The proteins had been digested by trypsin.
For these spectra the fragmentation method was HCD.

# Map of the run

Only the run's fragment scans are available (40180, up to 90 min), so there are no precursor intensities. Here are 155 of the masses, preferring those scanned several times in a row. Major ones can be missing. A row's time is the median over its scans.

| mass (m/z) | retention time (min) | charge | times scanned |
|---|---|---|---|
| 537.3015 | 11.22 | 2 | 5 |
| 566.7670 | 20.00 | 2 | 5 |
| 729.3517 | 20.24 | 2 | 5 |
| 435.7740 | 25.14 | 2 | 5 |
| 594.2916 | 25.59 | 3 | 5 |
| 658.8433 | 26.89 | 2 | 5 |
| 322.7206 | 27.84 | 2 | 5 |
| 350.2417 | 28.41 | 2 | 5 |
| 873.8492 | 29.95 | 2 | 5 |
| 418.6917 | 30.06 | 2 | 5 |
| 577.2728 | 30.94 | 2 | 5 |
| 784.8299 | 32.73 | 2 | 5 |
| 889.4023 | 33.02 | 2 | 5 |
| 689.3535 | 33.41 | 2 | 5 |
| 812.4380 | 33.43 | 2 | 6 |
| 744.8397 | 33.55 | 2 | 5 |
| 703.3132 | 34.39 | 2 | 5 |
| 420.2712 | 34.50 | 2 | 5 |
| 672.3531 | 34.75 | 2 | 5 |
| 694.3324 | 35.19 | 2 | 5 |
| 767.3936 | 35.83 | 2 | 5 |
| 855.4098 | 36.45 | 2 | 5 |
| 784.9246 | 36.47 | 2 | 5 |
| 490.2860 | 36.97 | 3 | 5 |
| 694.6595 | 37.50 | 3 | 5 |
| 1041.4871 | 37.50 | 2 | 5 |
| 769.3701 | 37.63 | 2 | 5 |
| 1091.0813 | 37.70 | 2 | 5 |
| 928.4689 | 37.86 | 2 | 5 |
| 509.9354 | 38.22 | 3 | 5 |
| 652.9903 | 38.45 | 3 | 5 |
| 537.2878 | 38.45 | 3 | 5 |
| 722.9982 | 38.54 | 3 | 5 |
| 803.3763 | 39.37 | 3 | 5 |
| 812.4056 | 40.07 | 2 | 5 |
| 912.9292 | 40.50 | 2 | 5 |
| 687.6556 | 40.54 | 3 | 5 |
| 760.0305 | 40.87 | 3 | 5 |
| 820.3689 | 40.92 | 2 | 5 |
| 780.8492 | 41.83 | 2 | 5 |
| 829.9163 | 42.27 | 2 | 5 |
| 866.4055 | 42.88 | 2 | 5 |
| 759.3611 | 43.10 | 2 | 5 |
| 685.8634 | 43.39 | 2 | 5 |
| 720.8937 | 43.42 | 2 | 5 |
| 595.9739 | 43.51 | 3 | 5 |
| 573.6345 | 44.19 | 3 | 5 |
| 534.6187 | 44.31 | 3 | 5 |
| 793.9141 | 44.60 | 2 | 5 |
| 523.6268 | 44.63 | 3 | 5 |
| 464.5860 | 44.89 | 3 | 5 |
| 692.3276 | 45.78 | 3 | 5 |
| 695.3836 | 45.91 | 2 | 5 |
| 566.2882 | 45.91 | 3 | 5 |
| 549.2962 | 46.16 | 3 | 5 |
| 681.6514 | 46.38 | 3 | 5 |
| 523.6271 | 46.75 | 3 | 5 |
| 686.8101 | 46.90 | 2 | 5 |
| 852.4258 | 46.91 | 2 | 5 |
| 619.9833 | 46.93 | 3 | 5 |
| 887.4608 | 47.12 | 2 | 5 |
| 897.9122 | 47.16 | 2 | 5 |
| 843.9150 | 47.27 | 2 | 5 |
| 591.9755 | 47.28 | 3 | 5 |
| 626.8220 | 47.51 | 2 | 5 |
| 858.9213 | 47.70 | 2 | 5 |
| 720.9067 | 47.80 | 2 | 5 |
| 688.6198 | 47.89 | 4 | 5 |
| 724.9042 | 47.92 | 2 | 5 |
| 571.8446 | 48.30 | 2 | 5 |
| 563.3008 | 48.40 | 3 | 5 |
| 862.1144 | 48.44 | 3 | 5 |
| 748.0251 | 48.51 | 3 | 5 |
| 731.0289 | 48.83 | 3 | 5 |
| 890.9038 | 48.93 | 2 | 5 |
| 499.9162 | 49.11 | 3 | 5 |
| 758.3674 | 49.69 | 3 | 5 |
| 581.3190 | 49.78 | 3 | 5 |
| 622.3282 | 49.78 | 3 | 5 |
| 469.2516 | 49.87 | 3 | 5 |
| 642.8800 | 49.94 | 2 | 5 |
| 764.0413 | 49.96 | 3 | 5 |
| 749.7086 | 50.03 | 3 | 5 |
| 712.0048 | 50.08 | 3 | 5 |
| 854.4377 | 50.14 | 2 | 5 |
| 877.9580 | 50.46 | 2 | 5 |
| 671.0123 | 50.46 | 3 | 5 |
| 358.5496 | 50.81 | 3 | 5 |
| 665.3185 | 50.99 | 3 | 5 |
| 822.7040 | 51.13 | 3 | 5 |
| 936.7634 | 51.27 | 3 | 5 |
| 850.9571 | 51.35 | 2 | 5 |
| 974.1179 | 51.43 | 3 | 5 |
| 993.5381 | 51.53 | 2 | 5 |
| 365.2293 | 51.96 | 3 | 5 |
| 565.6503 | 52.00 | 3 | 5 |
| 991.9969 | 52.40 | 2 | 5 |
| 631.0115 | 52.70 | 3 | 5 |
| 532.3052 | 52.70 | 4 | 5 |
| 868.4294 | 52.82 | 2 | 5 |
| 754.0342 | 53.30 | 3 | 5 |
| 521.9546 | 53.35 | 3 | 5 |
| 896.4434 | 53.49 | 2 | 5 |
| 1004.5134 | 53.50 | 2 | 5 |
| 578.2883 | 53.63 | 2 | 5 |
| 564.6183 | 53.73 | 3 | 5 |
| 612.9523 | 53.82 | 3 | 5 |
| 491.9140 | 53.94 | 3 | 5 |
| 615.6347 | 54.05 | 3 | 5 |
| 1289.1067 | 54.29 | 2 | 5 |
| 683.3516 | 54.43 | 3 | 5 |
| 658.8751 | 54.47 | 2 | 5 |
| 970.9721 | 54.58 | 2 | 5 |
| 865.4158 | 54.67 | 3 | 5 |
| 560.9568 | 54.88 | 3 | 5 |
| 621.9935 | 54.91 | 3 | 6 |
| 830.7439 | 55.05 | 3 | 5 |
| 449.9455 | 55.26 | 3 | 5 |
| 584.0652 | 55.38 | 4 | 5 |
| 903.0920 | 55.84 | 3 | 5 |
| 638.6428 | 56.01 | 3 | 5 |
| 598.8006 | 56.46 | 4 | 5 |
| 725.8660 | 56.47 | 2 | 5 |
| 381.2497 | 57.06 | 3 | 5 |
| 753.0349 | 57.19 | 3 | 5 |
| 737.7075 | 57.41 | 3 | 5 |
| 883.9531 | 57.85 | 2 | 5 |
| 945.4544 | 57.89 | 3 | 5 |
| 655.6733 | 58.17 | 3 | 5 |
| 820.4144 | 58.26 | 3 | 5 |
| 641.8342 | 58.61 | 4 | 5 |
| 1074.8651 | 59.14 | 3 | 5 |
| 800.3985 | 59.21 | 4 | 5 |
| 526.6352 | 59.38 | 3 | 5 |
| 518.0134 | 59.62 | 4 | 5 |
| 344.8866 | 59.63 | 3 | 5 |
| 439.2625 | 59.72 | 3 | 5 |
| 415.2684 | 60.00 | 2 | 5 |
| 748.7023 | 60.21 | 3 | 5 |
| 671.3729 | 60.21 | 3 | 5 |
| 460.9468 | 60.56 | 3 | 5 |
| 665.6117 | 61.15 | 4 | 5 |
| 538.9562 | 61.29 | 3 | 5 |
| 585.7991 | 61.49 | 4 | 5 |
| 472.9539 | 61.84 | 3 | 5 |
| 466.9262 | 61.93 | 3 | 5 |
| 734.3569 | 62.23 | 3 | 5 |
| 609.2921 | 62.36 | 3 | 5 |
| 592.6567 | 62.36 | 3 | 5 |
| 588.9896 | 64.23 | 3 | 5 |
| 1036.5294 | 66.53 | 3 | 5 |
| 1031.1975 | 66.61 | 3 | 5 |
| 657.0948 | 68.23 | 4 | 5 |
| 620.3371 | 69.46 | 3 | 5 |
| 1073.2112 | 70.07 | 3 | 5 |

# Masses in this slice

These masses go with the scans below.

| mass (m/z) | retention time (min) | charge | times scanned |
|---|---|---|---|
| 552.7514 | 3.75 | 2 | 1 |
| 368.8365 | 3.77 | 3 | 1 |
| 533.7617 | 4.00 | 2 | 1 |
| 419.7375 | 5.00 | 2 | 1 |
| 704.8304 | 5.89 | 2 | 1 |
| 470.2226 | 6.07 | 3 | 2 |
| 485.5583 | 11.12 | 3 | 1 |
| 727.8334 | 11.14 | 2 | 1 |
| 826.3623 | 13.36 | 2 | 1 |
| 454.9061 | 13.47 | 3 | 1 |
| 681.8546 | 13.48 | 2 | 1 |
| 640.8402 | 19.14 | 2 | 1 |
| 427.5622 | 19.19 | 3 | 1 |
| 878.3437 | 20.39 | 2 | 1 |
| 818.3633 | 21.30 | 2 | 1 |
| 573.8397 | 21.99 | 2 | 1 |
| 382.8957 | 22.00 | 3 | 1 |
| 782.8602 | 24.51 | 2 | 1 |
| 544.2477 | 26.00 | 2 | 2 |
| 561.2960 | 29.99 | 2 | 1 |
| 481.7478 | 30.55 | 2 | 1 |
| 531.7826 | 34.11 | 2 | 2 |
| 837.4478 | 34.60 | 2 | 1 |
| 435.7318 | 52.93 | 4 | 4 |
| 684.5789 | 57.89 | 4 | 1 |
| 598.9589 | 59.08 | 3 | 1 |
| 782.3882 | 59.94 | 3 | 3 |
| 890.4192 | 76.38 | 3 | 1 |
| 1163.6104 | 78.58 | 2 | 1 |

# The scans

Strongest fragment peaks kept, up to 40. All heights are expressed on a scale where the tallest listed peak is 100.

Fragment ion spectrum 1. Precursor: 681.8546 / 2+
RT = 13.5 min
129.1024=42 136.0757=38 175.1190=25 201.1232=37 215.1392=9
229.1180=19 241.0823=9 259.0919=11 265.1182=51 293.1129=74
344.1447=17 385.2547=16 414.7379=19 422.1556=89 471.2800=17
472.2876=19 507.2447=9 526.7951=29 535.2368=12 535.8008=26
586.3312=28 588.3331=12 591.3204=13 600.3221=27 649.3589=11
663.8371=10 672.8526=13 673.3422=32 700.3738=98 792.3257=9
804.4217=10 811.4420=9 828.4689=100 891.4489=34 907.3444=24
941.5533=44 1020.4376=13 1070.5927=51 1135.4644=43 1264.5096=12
Ions assigned:
136.0757 → imm. Y
175.1190 → y1
241.0823 → EE-H2O internal
259.0919 → EE internal
265.1182 → a2
293.1129 → b2
385.2547 → y3
414.7379 → y7 2+
422.1556 → b3
471.2800 → y8 2+
472.2876 → y4
507.2447 → a4
526.7951 → y9-H2O 2+
535.2368 → b4
535.8008 → y9 2+
586.3312 → y5
591.3204 → y10-H2O 2+
600.3221 → y10 2+
672.8526 → precursor-H2O 2+
673.3422 → precursor-NH3 2+
700.3738 → y6
811.4420 → y7-NH3
828.4689 → y7
941.5533 → y8
1070.5927 → y9
ID: YEEIKNNSPLR [99%]

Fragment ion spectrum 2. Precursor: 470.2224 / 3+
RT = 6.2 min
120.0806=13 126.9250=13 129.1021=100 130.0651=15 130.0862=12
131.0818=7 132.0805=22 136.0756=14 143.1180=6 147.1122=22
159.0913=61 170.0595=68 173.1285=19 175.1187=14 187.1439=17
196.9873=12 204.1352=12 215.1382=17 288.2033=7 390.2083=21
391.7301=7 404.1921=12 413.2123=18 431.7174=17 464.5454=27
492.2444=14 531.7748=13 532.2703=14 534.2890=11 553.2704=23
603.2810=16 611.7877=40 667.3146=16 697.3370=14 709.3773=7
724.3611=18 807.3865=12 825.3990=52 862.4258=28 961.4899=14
Ions assigned:
129.1021 → y1-H2O
130.0862 → y1-NH3
147.1122 → y1
159.0913 → imm. W
431.7174 → y7 2+
464.5454 → precursor-NH3 3+
531.7748 → y9 2+
532.2703 → y4
611.7877 → y10 2+
862.4258 → y7
961.4899 → y8
ID: WC[Carbamidomethyl]TVSDKEQQK [99%]

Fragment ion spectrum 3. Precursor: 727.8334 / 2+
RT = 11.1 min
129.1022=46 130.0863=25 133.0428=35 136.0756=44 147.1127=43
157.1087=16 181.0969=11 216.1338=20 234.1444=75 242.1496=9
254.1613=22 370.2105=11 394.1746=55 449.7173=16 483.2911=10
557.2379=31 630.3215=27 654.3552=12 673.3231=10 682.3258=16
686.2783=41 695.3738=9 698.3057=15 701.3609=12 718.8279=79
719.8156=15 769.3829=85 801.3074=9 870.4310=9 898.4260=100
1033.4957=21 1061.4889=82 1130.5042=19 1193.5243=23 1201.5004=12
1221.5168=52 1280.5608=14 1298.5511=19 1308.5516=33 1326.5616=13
Ions assigned:
129.1022 → y1-H2O
130.0863 → y1-NH3
133.0428 → imm. C(cam)
136.0756 → imm. Y
147.1127 → y1
216.1338 → y2-H2O
234.1444 → y2
254.1613 → b2
394.1746 → y3
449.7173 → b8 2+
557.2379 → y4
654.3552 → b6
686.2783 → y5
718.8279 → precursor-H2O 2+
769.3829 → b7
801.3074 → y6
870.4310 → a8
898.4260 → b8
1033.4957 → a9
1061.4889 → b9
1193.5243 → a10
1201.5004 → y10
1221.5168 → b10
1280.5608 → a11
1298.5511 → y11
1308.5516 → b11
ID: RPGETLDEYC[Carbamidomethyl]SK [99%]

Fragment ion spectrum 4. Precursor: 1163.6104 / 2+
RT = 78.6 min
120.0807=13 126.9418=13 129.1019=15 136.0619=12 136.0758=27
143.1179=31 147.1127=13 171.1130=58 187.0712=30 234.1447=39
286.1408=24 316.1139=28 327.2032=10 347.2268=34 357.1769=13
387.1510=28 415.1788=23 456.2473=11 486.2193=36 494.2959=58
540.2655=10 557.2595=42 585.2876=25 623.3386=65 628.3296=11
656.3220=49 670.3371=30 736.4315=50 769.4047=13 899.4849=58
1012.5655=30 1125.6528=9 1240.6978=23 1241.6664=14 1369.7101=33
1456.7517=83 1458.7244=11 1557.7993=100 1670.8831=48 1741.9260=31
Ions assigned:
120.0807 → imm. F
129.1019 → y1-H2O
136.0758 → imm. Y
143.1179 → a2
147.1127 → y1
171.1130 → b2
187.0712 → GE internal
234.1447 → y2
286.1408 → VGE internal
316.1139 → GEE internal
327.2032 → b4
347.2268 → y3
387.1510 → GEEA internal
415.1788 → VGEE internal
456.2473 → b5
494.2959 → y4
585.2876 → b6
623.3386 → y5
628.3296 → a7
656.3220 → b7
736.4315 → y6
769.4047 → b8
899.4849 → y7
1012.5655 → y8
1125.6528 → y9
1240.6978 → y10
1369.7101 → y11
1456.7517 → y12
1557.7993 → y13
1670.8831 → y14
1741.9260 → y15
ID: AVVGEEALTSEDLLYLEFLSK [99%]

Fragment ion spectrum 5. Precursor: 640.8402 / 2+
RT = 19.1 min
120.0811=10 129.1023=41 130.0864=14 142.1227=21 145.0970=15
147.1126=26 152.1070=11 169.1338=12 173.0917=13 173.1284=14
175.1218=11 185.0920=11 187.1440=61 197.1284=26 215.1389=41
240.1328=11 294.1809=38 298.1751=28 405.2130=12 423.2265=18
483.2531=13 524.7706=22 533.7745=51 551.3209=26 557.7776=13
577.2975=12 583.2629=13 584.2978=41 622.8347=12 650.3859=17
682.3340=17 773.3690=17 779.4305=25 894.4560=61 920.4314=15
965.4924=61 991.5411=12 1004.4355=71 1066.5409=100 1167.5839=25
Ions assigned:
120.0811 → imm. F
129.1023 → y1-H2O
130.0864 → y1-NH3
145.0970 → TA-CO internal
147.1126 → y1
173.0917 → TA internal
187.1440 → a2
197.1284 → b2-H2O
215.1389 → b2
294.1809 → y2
298.1751 → b3-H2O
405.2130 → y3-H2O
423.2265 → y3
483.2531 → y8 2+
524.7706 → y9-H2O 2+
533.7745 → y9 2+
551.3209 → y4
584.2978 → y10 2+
650.3859 → y5
779.4305 → y6
894.4560 → y7
965.4924 → y8
1066.5409 → y9
1167.5839 → y10
ID: LTTADEVKEFK [99%]

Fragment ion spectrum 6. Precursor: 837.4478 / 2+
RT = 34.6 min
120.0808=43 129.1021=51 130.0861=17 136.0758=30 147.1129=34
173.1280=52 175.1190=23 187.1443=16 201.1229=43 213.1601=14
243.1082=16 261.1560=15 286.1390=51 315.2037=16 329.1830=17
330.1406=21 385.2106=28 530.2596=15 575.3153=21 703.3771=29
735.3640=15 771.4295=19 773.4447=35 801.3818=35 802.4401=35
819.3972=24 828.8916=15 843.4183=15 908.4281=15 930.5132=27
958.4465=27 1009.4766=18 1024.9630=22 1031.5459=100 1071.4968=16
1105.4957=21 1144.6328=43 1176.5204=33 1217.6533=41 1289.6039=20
Ions assigned:
129.1021 → y1-H2O
130.0861 → y1-NH3
147.1129 → y1
173.1280 → a2
201.1229 → b2
261.1560 → y2
329.1830 → TQV internal
330.1406 → SNQ internal
530.2596 → b5
575.3153 → y5
703.3771 → y6
802.4401 → y7
930.5132 → y8
1031.5459 → y9
1144.6328 → y10
ID: SISNQITQVQNSLNK [99%]

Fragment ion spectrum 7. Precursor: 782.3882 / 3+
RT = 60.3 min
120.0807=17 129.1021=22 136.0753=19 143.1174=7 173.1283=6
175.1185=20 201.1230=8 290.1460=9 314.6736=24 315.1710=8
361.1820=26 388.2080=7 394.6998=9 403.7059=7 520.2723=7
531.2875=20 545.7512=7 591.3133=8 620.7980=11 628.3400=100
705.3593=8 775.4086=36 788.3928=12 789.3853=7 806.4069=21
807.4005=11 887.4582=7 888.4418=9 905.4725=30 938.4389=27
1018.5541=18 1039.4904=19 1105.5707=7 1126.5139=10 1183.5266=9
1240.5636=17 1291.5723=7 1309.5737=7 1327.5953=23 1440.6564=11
Ions assigned:
136.0753 → imm. Y
173.1283 → TV-CO internal
175.1185 → y1
201.1230 → TV internal
290.1460 → y2
394.6998 → b7-H2O 2+
403.7059 → b7 2+
520.2723 → b4
591.3133 → b5
705.3593 → b6
788.3928 → b7-H2O
789.3853 → b7-NH3
806.4069 → b7
807.4005 → y7
887.4582 → b8-H2O
888.4418 → b8-NH3
905.4725 → b8
938.4389 → y8
1018.5541 → b9
1039.4904 → y9
1126.5139 → y10
1183.5266 → y11
1240.5636 → y12
1309.5737 → y13-H2O
1327.5953 → y13
ID: KDLYANTVLSGGSTMYPGISDR [99%]

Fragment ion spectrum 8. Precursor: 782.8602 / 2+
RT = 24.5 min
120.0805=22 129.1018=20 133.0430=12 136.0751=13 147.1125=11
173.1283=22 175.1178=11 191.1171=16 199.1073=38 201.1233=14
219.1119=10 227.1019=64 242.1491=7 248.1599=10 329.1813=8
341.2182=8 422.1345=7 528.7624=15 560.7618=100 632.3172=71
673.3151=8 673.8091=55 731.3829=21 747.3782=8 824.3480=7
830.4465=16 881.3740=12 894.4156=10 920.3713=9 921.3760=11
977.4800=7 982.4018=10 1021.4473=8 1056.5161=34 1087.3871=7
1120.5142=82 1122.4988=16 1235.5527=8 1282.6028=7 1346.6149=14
Ions assigned:
120.0805 → imm. F
129.1018 → y1-H2O
147.1125 → y1
191.1171 → a2
199.1073 → PE-CO internal
219.1119 → b2
227.1019 → PE internal
242.1491 → IQ internal
248.1599 → y2
528.7624 → y9-CH4SO 2+
560.7618 → y9 2+
673.8091 → y11 2+
894.4156 → y7
1056.5161 → y9-CH4SO
1120.5142 → y9
1346.6149 → y11
ID: FAPEPEM[Oxidation]EEIQTK [99%]

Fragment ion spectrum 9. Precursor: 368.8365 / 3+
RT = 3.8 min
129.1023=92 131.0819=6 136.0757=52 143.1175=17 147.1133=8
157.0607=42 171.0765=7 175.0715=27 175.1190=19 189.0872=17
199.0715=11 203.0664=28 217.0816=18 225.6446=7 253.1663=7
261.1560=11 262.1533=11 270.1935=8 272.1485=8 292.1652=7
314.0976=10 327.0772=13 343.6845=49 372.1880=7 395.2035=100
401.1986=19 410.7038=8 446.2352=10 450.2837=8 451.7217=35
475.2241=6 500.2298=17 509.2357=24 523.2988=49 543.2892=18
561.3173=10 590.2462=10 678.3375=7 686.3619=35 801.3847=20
Ions assigned:
136.0757 → imm. Y
175.0715 → a2
175.1190 → y1
189.0872 → DT-CO internal
199.0715 → DT-H2O internal
203.0664 → b2
217.0816 → DT internal
262.1533 → y4 2+
292.1652 → YK internal
343.6845 → y5 2+
395.2035 → y3
401.1986 → y6 2+
451.7217 → y7 2+
500.2298 → y8-H2O 2+
509.2357 → y8 2+
523.2988 → y4
686.3619 → y5
801.3847 → y6
ID: SDTDYKGYR [99%]

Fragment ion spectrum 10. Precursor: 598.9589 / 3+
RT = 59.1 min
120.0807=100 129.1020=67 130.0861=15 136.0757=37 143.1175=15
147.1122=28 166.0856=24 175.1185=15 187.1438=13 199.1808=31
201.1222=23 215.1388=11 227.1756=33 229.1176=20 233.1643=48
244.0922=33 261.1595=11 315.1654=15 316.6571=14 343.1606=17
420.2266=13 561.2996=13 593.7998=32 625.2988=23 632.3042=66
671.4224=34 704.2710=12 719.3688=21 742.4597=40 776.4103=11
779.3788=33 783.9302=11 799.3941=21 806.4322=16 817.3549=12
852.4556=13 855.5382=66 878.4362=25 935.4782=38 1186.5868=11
Ions assigned:
120.0807 → imm. F
129.1020 → y1-H2O
130.0861 → y1-NH3
147.1122 → y1
201.1222 → a2
229.1176 → b2
316.6571 → y5 2+
420.2266 → y3
632.3042 → y5
704.2710 → b7
779.3788 → y6
817.3549 → b8
878.4362 → y7
ID: VESGDSELVVFPDLC[Carbamidomethyl]K selected as M+1 [99%]

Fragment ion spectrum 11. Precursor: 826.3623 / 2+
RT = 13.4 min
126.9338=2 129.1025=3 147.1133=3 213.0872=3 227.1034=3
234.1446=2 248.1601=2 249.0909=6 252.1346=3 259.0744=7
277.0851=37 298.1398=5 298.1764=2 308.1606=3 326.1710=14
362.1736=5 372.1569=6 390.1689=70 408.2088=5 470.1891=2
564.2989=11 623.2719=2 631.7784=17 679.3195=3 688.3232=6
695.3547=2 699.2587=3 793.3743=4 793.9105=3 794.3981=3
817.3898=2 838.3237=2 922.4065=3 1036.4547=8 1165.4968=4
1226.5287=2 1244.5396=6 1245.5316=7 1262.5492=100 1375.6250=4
Ions assigned:
129.1025 → y1-H2O
147.1133 → y1
213.0872 → b2-CH4SO
227.1034 → PE internal
234.1446 → y2
249.0909 → a2
259.0744 → b2-H2O
277.0851 → b2
326.1710 → b3-CH4SO
362.1736 → a3
372.1569 → b3-H2O
390.1689 → b3
408.2088 → y4
470.1891 → PENE internal
564.2989 → y6
631.7784 → y12 2+
679.3195 → y7
688.3232 → y13 2+
699.2587 → PENEND internal
793.3743 → y8
922.4065 → y9
1036.4547 → y10
1165.4968 → y11
1244.5396 → y12-H2O
1245.5316 → y12-NH3
1262.5492 → y12
1375.6250 → y13
ID: M[Oxidation]EIPENENDGVSSSK [99%]

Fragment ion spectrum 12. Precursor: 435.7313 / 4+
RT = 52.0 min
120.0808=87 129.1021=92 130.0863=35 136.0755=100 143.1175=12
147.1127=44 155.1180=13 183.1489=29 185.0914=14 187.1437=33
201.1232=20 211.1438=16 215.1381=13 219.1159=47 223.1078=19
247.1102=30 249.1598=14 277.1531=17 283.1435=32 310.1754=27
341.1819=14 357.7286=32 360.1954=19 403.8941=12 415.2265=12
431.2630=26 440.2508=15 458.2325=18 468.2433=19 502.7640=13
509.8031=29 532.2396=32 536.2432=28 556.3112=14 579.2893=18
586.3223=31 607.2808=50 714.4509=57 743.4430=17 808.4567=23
Ions assigned:
120.0808 → imm. F
129.1021 → y1-H2O
130.0863 → y1-NH3
136.0755 → imm. Y
147.1127 → y1
185.0914 → PS internal
219.1159 → a2
247.1102 → b2
341.1819 → PDK internal
357.7286 → y6 2+
360.1954 → b3
431.2630 → y7 2+
440.2508 → PDKV internal
468.2433 → b5-CH4SO
532.2396 → b5
556.3112 → y9 2+
714.4509 → y6
ID: M[Oxidation]VIGDPSYFPDKVKK [99%]

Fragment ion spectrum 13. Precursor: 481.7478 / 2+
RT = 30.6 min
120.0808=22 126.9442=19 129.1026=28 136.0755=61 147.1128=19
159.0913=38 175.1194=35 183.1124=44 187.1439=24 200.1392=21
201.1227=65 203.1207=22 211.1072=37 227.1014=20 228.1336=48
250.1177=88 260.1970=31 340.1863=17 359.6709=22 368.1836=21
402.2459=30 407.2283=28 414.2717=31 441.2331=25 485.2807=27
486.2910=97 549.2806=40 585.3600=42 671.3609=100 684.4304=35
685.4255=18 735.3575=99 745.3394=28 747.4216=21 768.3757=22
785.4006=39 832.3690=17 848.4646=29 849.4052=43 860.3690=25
Ions assigned:
159.0913 → imm. W
175.1194 → y1
200.1392 → a2
211.1072 → b2-NH3
228.1336 → b2
359.6709 → y5-NH3 2+
368.1836 → y5 2+
402.2459 → y3
485.2807 → y4-CH4SO
549.2806 → y4
671.3609 → y5-CH4SO
735.3575 → y5
785.4006 → y6-CH4SO
832.3690 → y6-NH3
849.4052 → y6
ID: LNWM[Oxidation]NLR [99%]

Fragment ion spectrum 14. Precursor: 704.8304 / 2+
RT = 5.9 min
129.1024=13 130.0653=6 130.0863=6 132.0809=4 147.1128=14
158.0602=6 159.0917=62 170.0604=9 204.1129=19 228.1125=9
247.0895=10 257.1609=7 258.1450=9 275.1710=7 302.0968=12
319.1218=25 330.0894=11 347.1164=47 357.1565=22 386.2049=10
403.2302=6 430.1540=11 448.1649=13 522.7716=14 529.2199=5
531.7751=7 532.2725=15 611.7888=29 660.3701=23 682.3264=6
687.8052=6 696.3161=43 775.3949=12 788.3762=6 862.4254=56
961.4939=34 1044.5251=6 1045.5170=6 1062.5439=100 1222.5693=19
The same neutral mass as scan 2, in a different charge state and at about the same time. Shared peaks include scan 2's y1, y4, y7, y8, y9 2+ and y10 2+.
Ions assigned:
129.1024 → y1-H2O
130.0863 → y1-NH3
147.1128 → y1
159.0917 → imm. W
257.1609 → y2-H2O
258.1450 → y2-NH3
275.1710 → y2
319.1218 → a2
347.1164 → b2
386.2049 → y3-NH3
403.2302 → y3
430.1540 → b3-H2O
448.1649 → b3
522.7716 → y9-H2O 2+
529.2199 → b4-H2O
531.7751 → y9 2+
532.2725 → y4
611.7888 → y10 2+
660.3701 → y5
696.3161 → precursor-NH3 2+
775.3949 → y6
862.4254 → y7
961.4939 → y8
1044.5251 → y9-H2O
1045.5170 → y9-NH3
1062.5439 → y9
1222.5693 → y10
ID: WC[Carbamidomethyl]TVSDKEQQK [99%]

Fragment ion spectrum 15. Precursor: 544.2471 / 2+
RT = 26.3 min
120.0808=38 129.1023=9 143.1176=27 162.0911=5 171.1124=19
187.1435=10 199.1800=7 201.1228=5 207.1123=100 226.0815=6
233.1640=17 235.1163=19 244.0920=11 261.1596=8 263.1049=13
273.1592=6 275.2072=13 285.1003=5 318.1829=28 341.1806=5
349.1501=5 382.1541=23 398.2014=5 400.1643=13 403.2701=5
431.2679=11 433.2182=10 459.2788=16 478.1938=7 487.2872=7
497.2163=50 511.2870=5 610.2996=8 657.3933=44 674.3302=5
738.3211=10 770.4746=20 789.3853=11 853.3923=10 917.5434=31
Ions assigned:
120.0808 → imm. F
207.1123 → a2
263.1049 → y2
349.1501 → b3
382.1541 → y3-H2O
400.1643 → y3
433.2182 → y4-CH4SO
478.1938 → b4
497.2163 → y4
610.2996 → y5
789.3853 → y7-CH4SO
853.3923 → y7
ID: SFNELPHM[Oxidation]P [99%]
Another precursor seems to contribute: AVFIIGPDKK, 2+, precursor 544.33. Ions: b2 171.1124, y2 275.2072, b3 318.1829, b4 431.2679, y4 487.2872, y6 657.3933, y7 770.4746, y8 917.5434

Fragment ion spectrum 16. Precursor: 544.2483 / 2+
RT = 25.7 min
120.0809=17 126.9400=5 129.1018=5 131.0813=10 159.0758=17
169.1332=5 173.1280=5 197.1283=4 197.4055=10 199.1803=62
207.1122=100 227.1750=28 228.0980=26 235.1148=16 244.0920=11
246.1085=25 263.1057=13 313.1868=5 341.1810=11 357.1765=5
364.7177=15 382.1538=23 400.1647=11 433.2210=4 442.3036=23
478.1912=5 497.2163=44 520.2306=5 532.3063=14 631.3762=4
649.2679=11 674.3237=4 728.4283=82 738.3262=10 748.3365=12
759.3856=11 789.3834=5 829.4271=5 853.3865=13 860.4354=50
Same precursor as scan 15. The peaks in common include that scan's b4, y2, y3, y4 and y7.
Ions assigned:
120.0809 → imm. F
207.1122 → a2
263.1057 → y2
357.1765 → NEL internal
382.1538 → y3-H2O
400.1647 → y3
433.2210 → y4-CH4SO
478.1912 → b4
497.2163 → y4
789.3834 → y7-CH4SO
853.3865 → y7
ID: SFNELPHM[Oxidation]P [99%]

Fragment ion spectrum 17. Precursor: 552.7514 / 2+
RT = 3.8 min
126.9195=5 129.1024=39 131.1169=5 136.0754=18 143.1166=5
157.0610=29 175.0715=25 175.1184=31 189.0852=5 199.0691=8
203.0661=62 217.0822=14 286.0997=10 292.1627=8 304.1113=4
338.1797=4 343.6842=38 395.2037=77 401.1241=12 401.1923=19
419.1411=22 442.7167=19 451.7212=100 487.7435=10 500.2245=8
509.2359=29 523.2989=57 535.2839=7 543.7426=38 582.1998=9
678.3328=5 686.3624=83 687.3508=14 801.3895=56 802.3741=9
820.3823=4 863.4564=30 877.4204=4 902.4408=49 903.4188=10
Same neutral mass as scan 9, at another charge and at about the same time. Recurring here: that scan's y1, y3, y4, y5, y5 2+, y6, y7 2+ and y8 2+.
Ions assigned:
136.0754 → imm. Y
175.0715 → a2
175.1184 → y1
189.0852 → DT-CO internal
199.0691 → DT-H2O internal
203.0661 → b2
217.0822 → DT internal
286.0997 → b3-H2O
292.1627 → YK internal
304.1113 → b3
338.1797 → y2
343.6842 → y5 2+
395.2037 → y3
419.1411 → b4
442.7167 → y7-H2O 2+
451.7212 → y7 2+
500.2245 → y8-H2O 2+
509.2359 → y8 2+
523.2989 → y4
543.7426 → precursor-H2O 2+
582.1998 → b5
686.3624 → y5
801.3895 → y6
902.4408 → y7
ID: SDTDYKGYR [99%]

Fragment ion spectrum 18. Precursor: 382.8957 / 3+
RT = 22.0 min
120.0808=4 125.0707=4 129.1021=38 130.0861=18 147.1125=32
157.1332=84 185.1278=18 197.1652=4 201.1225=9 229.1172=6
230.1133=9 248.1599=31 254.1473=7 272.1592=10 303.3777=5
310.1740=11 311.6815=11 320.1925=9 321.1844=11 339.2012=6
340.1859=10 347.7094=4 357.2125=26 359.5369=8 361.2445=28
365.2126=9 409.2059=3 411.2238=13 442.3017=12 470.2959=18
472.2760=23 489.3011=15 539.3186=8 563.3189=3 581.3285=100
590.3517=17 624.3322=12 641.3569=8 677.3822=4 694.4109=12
Ions assigned:
129.1021 → y1-H2O
130.0861 → y1-NH3
147.1125 → y1
248.1599 → y2
340.1859 → b3-NH3
357.2125 → b3
361.2445 → y3
442.3017 → a4
470.2959 → b4
472.2760 → y4-NH3
489.3011 → y4
539.3186 → b5-H2O
590.3517 → y5
677.3822 → y6
ID: KIDLSTQLTK [99%]

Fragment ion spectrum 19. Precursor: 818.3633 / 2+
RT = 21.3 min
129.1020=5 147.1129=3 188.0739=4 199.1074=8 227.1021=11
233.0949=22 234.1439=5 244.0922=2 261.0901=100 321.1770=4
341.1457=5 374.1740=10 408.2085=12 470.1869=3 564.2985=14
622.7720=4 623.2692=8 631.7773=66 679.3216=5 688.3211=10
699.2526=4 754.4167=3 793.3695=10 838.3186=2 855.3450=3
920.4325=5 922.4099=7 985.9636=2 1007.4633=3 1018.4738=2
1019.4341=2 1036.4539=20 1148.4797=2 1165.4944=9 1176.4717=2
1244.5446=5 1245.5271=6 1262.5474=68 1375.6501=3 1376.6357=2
Compared with scan 11, the neutral mass is about 16.00 Da lighter. The peaks in common include that scan's y7, y8, y9, y10, y11, y12, y12 2+ and y13 2+. Moved by the same mass: that scan's b2 to 261.0901, b3 to 374.1740.
Ions assigned:
129.1020 → y1-H2O
147.1129 → y1
199.1074 → PE-CO internal
227.1021 → PE internal
233.0949 → a2
234.1439 → y2
244.0922 → EN internal
261.0901 → b2
321.1770 → y3
341.1457 → PEN internal
374.1740 → b3
408.2085 → y4
470.1869 → PENE internal
564.2985 → y6
622.7720 → y12-H2O 2+
623.2692 → y12-NH3 2+
631.7773 → y12 2+
679.3216 → y7
688.3211 → y13 2+
699.2526 → PENEND internal
793.3695 → y8
922.4099 → y9
1019.4341 → y10-NH3
1036.4539 → y10
1148.4797 → y11-NH3
1165.4944 → y11
1244.5446 → y12-H2O
1245.5271 → y12-NH3
1262.5474 → y12
ID: MEIPENENDGVSSSK [99%]

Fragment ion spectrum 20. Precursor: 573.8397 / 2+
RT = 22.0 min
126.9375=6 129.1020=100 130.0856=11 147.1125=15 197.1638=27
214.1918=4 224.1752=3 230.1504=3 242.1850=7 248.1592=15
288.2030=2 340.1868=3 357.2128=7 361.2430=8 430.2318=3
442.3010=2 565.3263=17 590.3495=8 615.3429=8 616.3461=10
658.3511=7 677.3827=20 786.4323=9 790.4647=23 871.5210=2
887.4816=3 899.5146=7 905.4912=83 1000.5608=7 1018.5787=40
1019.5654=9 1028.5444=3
Same neutral mass as scan 18, at another charge and at about the same time. The peaks in common include scan 18's b3, y1, y2, y3, y5 and y6.
Ions assigned:
129.1020 → y1-H2O
130.0856 → y1-NH3
147.1125 → y1
214.1918 → a2
224.1752 → b2-H2O
230.1504 → y2-H2O
242.1850 → b2
248.1592 → y2
340.1868 → b3-NH3
357.2128 → b3
361.2430 → y3
430.2318 → LSTQ internal
565.3263 → precursor-NH3 2+
590.3495 → y5
677.3827 → y6
786.4323 → b7
790.4647 → y7
871.5210 → a8
887.4816 → y8-H2O
899.5146 → b8
905.4912 → y8
1000.5608 → b9
1018.5787 → y9
ID: KIDLSTQLTK [99%]

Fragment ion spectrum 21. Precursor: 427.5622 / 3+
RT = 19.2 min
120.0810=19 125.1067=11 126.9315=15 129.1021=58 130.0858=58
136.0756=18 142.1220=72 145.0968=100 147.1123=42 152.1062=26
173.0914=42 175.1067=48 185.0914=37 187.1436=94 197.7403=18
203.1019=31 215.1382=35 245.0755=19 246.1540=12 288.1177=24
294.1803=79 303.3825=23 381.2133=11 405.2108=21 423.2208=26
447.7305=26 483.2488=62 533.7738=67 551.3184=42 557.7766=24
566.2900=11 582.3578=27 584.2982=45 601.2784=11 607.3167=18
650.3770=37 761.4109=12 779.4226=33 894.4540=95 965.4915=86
The same neutral mass as scan 5, in a different charge state and at about the same time. Shared peaks include that scan's y3, y4, y6, y7, y8, y8 2+, y9 2+ and y10 2+.
Ions assigned:
120.0810 → imm. F
129.1021 → y1-H2O
130.0858 → y1-NH3
145.0968 → TA-CO internal
147.1123 → y1
173.0914 → TA internal
175.1067 → TT-CO internal
185.0914 → TT-H2O internal
187.1436 → a2
203.1019 → TT internal
215.1382 → b2
245.0755 → DE internal
288.1177 → TAD internal
294.1803 → y2
381.2133 → y6-H2O 2+
405.2108 → y3-H2O
423.2208 → y3
447.7305 → y7 2+
483.2488 → y8 2+
533.7738 → y9 2+
551.3184 → y4
584.2982 → y10 2+
761.4109 → y6-H2O
779.4226 → y6
894.4540 → y7
965.4915 → y8
ID: LTTADEVKEFK [99%]

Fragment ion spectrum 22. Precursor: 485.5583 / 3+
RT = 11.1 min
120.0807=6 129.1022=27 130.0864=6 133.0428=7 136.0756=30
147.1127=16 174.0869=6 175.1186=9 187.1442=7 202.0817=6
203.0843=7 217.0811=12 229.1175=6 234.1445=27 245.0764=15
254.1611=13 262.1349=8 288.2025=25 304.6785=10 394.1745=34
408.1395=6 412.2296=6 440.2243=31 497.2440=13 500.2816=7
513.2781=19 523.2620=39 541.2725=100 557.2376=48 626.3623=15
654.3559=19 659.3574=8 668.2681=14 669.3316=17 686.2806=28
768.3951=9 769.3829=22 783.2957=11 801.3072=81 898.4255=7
Same neutral mass as scan 3, at another charge and at about the same time. Recurring here: scan 3's b7, b8, y1, y2, y3, y4, y5 and y6.
Ions assigned:
129.1022 → y1-H2O
130.0864 → y1-NH3
133.0428 → imm. C(cam)
136.0756 → imm. Y
147.1127 → y1
217.0811 → DE-CO internal
229.1175 → LD internal
234.1445 → y2
245.0764 → DE internal
254.1611 → b2
262.1349 → b5-H2O 2+
394.1745 → y3
408.1395 → DEY internal
412.2296 → a4
440.2243 → b4
513.2781 → a5
523.2620 → b5-H2O
541.2725 → b5
557.2376 → y4
626.3623 → a6
654.3559 → b6
668.2681 → y5-H2O
686.2806 → y5
769.3829 → b7
783.2957 → y6-H2O
801.3072 → y6
898.4255 → b8
ID: RPGETLDEYC[Carbamidomethyl]SK [99%]

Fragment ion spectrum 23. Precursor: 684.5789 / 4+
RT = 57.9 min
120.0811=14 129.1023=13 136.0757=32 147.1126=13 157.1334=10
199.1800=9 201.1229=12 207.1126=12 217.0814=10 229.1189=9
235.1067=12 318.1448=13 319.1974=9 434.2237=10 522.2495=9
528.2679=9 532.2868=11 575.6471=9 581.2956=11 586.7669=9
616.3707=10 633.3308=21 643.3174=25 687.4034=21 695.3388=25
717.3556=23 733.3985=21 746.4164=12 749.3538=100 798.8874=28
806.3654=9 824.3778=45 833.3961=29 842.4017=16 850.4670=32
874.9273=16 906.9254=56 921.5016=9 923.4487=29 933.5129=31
Ions assigned:
120.0811 → imm. F
129.1023 → y1-H2O
147.1126 → y1
201.1229 → EV-CO internal
217.0814 → SE internal
229.1189 → EV internal
319.1974 → y3
434.2237 → y4
522.2495 → b8 2+
581.2956 → y5
586.7669 → b9 2+
643.3174 → b10 2+
695.3388 → y6
749.3538 → b12 2+
798.8874 → b13 2+
806.3654 → b20 3+
824.3778 → y7
833.3961 → b14-H2O 2+
842.4017 → b14 2+
906.9254 → b15 2+
923.4487 → y8
ID: LREEM[Oxidation]RPDELPDVSEVENFDATK [95%]

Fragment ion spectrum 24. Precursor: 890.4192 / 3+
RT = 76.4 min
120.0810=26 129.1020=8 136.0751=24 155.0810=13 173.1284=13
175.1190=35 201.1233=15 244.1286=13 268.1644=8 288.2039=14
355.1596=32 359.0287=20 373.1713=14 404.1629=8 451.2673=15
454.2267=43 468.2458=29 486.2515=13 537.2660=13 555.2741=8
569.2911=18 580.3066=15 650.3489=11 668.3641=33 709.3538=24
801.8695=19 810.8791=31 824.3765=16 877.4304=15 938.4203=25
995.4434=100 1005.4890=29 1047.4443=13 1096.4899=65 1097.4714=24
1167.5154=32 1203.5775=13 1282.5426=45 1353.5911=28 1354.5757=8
Ions assigned:
120.0810 → imm. F
136.0751 → imm. Y
155.0810 → PG internal
173.1284 → VT-CO internal
175.1190 → y1
201.1233 → VT internal
244.1286 → a3
268.1644 → PGL internal
288.2039 → y2
355.1596 → b4-H2O
373.1713 → b4
451.2673 → y3
454.2267 → PGLAD internal
468.2458 → b5-H2O
486.2515 → b5
569.2911 → b6-H2O
580.3066 → y4
668.3641 → b7-H2O
709.3538 → y5
801.8695 → y15-H2O 2+
810.8791 → y15 2+
824.3765 → y6
938.4203 → y7
995.4434 → y8
1096.4899 → y9
1167.5154 → y10
1203.5775 → b12
1282.5426 → y11
1353.5911 → y12
ID: N[Deamidated]GVTITVFDTPGLADATGNDEEYLR [90%]

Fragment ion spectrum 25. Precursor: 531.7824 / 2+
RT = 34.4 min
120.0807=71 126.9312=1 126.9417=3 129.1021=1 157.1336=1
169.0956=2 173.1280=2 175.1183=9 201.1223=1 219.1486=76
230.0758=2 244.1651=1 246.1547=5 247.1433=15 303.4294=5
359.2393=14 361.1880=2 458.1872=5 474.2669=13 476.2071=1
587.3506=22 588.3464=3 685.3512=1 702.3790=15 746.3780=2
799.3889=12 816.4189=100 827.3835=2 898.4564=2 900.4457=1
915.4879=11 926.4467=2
Ions assigned:
120.0807 → imm. F
175.1183 → y1
219.1486 → a2
230.0758 → ND internal
246.1547 → y2
247.1433 → b2
359.2393 → y3
361.1880 → b3
458.1872 → NDLD internal
474.2669 → y4
476.2071 → b4
587.3506 → y5
685.3512 → y6-NH3
702.3790 → y6
799.3889 → b7-H2O
816.4189 → y7
898.4564 → y8-NH3
915.4879 → y8
ID: FVNDLDIAR [99%]

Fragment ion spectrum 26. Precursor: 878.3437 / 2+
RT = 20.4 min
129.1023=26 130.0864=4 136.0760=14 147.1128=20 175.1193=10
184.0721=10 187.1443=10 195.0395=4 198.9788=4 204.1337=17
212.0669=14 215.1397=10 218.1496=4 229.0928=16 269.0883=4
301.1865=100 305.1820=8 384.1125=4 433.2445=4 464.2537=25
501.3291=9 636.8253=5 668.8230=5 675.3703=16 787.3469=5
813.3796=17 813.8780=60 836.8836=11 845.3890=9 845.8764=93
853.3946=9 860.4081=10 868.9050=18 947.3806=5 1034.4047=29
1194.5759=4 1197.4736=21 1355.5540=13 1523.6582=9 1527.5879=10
Ions assigned:
129.1023 → y1-H2O
130.0864 → y1-NH3
136.0760 → imm. Y
147.1128 → y1
204.1337 → y2
212.0669 → b2-NH3
229.0928 → b2
269.0883 → b3-NH3
301.1865 → y3
384.1125 → b4-NH3
464.2537 → y4
787.3469 → y6
947.3806 → y7
1034.4047 → y8
1197.4736 → y9
1355.5540 → y11
1527.5879 → y13
ID: NNGDGTYSC[Carbamidomethyl]C[Carbamidomethyl]YYPGK [99%]

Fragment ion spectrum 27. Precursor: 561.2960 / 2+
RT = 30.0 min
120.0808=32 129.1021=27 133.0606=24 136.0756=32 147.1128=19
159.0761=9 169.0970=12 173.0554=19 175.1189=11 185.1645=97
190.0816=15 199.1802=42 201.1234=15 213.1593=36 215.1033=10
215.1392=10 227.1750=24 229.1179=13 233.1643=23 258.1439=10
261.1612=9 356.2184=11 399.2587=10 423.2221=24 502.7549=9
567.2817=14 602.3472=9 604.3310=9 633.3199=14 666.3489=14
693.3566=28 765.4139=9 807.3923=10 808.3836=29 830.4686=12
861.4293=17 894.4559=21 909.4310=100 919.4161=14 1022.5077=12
Ions assigned:
120.0808 → imm. F
129.1021 → y1-H2O
147.1128 → y1
173.0554 → DG internal
185.1645 → a2
213.1593 → b2
215.1392 → LT internal
258.1439 → y2-H2O
423.2221 → y3
502.7549 → y9-H2O 2+
693.3566 → y6
808.3836 → y7
909.4310 → y8
1022.5077 → y9
ID: VLTDGNVFEK [99%]

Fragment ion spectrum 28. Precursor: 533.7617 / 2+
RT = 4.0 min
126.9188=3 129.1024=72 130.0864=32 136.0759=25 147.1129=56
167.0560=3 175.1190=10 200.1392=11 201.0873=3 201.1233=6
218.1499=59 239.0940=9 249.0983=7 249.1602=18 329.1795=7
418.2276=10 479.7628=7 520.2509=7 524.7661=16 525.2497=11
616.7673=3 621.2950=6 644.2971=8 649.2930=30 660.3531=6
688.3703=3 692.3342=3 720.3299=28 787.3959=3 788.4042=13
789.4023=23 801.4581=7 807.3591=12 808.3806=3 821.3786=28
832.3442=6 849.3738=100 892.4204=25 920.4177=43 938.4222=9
Ions assigned:
129.1024 → y1-H2O
130.0864 → y1-NH3
147.1129 → y1
200.1392 → y2-H2O
201.0873 → EA internal
201.1233 → y2-NH3
218.1499 → y2
329.1795 → y3-H2O
418.2276 → y4
520.2509 → b4
525.2497 → precursor-NH3 2+
621.2950 → a5
649.2930 → b5
692.3342 → a6
720.3299 → b6
821.3786 → a7
832.3442 → b7-NH3
849.3738 → b7
892.4204 → a8
920.4177 → b8
ID: RSEFEAEAK [99%]

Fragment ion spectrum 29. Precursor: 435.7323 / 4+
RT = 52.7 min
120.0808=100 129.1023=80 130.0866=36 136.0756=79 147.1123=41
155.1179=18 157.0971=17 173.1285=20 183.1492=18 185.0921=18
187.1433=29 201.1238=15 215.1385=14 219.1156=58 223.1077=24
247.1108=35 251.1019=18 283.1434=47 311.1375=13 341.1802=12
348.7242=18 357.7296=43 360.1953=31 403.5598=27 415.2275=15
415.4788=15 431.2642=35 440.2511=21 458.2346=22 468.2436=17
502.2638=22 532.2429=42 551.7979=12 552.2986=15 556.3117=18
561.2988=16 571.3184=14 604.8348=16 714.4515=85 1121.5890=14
The same precursor as scan 12. Recurring here: scan 12's b2, b3, b5, y1, y6, y6 2+, y7 2+ and y9 2+.
Ions assigned:
120.0808 → imm. F
129.1023 → y1-H2O
130.0866 → y1-NH3
136.0756 → imm. Y
147.1123 → y1
157.0971 → PS-CO internal
185.0921 → PS internal
219.1156 → a2
223.1077 → SY-CO internal
247.1108 → b2
251.1019 → SY internal
283.1434 → YF-CO internal
311.1375 → YF internal
341.1802 → PDK internal
348.7242 → y6-H2O 2+
357.7296 → y6 2+
360.1953 → b3
403.5598 → y10 3+
431.2642 → y7 2+
440.2511 → PDKV internal
468.2436 → b5-CH4SO
532.2429 → b5
556.3117 → y9 2+
604.8348 → y10 2+
714.4515 → y6
ID: M[Oxidation]VIGDPSYFPDKVKK [99%]

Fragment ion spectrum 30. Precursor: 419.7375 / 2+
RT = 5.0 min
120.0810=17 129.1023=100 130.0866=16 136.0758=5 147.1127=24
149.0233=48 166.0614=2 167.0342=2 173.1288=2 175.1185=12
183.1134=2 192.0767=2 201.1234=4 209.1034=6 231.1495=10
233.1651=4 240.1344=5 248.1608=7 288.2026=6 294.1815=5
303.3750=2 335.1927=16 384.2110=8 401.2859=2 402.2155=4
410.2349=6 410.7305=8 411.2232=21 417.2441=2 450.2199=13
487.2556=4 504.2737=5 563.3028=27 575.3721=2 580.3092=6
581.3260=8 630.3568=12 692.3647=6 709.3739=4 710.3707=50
Ions assigned:
120.0810 → imm. F
129.1023 → y1-H2O
130.0866 → y1-NH3
147.1127 → y1
248.1608 → y2
335.1927 → y3
410.7305 → precursor-H2O 2+
411.2232 → precursor-NH3 2+
450.2199 → y4
487.2556 → b4-NH3
563.3028 → y5
692.3647 → b6
710.3707 → y6
ID: KFIDSTK [99%]

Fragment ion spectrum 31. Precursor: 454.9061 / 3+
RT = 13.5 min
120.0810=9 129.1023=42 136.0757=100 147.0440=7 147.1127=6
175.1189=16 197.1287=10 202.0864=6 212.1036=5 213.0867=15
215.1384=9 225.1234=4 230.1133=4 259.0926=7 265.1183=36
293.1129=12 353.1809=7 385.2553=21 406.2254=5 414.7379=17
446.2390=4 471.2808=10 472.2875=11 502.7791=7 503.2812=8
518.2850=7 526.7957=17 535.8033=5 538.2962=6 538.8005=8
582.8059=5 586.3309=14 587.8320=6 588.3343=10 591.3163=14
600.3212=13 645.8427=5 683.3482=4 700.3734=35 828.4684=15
Same neutral mass as scan 1, at another charge and at about the same time. Shared peaks include scan 1's y4, y5, y6, y7, y7 2+, y8 2+, y9 2+ and y10 2+.
Ions assigned:
136.0757 → imm. Y
175.1189 → y1
259.0926 → EE internal
265.1183 → a2
293.1129 → b2
385.2553 → y3
406.2254 → y7-NH3 2+
414.7379 → y7 2+
471.2808 → y8 2+
472.2875 → y4
526.7957 → y9-H2O 2+
535.8033 → y9 2+
586.3309 → y5
591.3163 → y10-H2O 2+
600.3212 → y10 2+
683.3482 → y6-NH3
700.3734 → y6
828.4684 → y7
ID: YEEIKNNSPLR [99%]

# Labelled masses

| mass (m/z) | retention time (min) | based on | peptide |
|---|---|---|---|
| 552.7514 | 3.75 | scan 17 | SDTDYKGYR |
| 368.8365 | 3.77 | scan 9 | SDTDYKGYR |
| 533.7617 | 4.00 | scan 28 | RSEFEAEAK |
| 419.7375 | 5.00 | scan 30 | KFIDSTK |
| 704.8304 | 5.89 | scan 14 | WC[Carbamidomethyl]TVSDKEQQK |
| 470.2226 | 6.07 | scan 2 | WC[Carbamidomethyl]TVSDKEQQK |
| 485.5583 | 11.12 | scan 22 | RPGETLDEYC[Carbamidomethyl]SK |
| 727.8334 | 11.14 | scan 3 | RPGETLDEYC[Carbamidomethyl]SK |
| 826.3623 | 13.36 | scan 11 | M[Oxidation]EIPENENDGVSSSK |
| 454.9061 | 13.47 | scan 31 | YEEIKNNSPLR |
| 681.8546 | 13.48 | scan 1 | YEEIKNNSPLR |
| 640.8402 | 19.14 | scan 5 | LTTADEVKEFK |
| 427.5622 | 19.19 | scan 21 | LTTADEVKEFK |
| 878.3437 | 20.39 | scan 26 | NNGDGTYSC[Carbamidomethyl]C[Carbamidomethyl]YYPGK |
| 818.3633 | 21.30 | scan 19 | MEIPENENDGVSSSK |
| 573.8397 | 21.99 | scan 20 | KIDLSTQLTK |
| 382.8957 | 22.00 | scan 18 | KIDLSTQLTK |
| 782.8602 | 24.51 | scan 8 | FAPEPEM[Oxidation]EEIQTK |
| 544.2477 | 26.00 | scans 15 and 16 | SFNELPHM[Oxidation]P |
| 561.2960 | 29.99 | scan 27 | VLTDGNVFEK |
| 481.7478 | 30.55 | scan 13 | LNWM[Oxidation]NLR |
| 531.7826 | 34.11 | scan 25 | FVNDLDIAR |
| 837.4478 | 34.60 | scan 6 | SISNQITQVQNSLNK |
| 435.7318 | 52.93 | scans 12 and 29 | M[Oxidation]VIGDPSYFPDKVKK |
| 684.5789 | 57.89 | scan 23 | LREEM[Oxidation]RPDELPDVSEVENFDATK |
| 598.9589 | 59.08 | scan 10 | VESGDSELVVFPDLC[Carbamidomethyl]K selected as M+1 |
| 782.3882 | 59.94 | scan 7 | KDLYANTVLSGGSTMYPGISDR |
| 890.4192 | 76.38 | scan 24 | N[Deamidated]GVTITVFDTPGLADATGNDEEYLR |
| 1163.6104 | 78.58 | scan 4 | AVVGEEALTSEDLLYLEFLSK |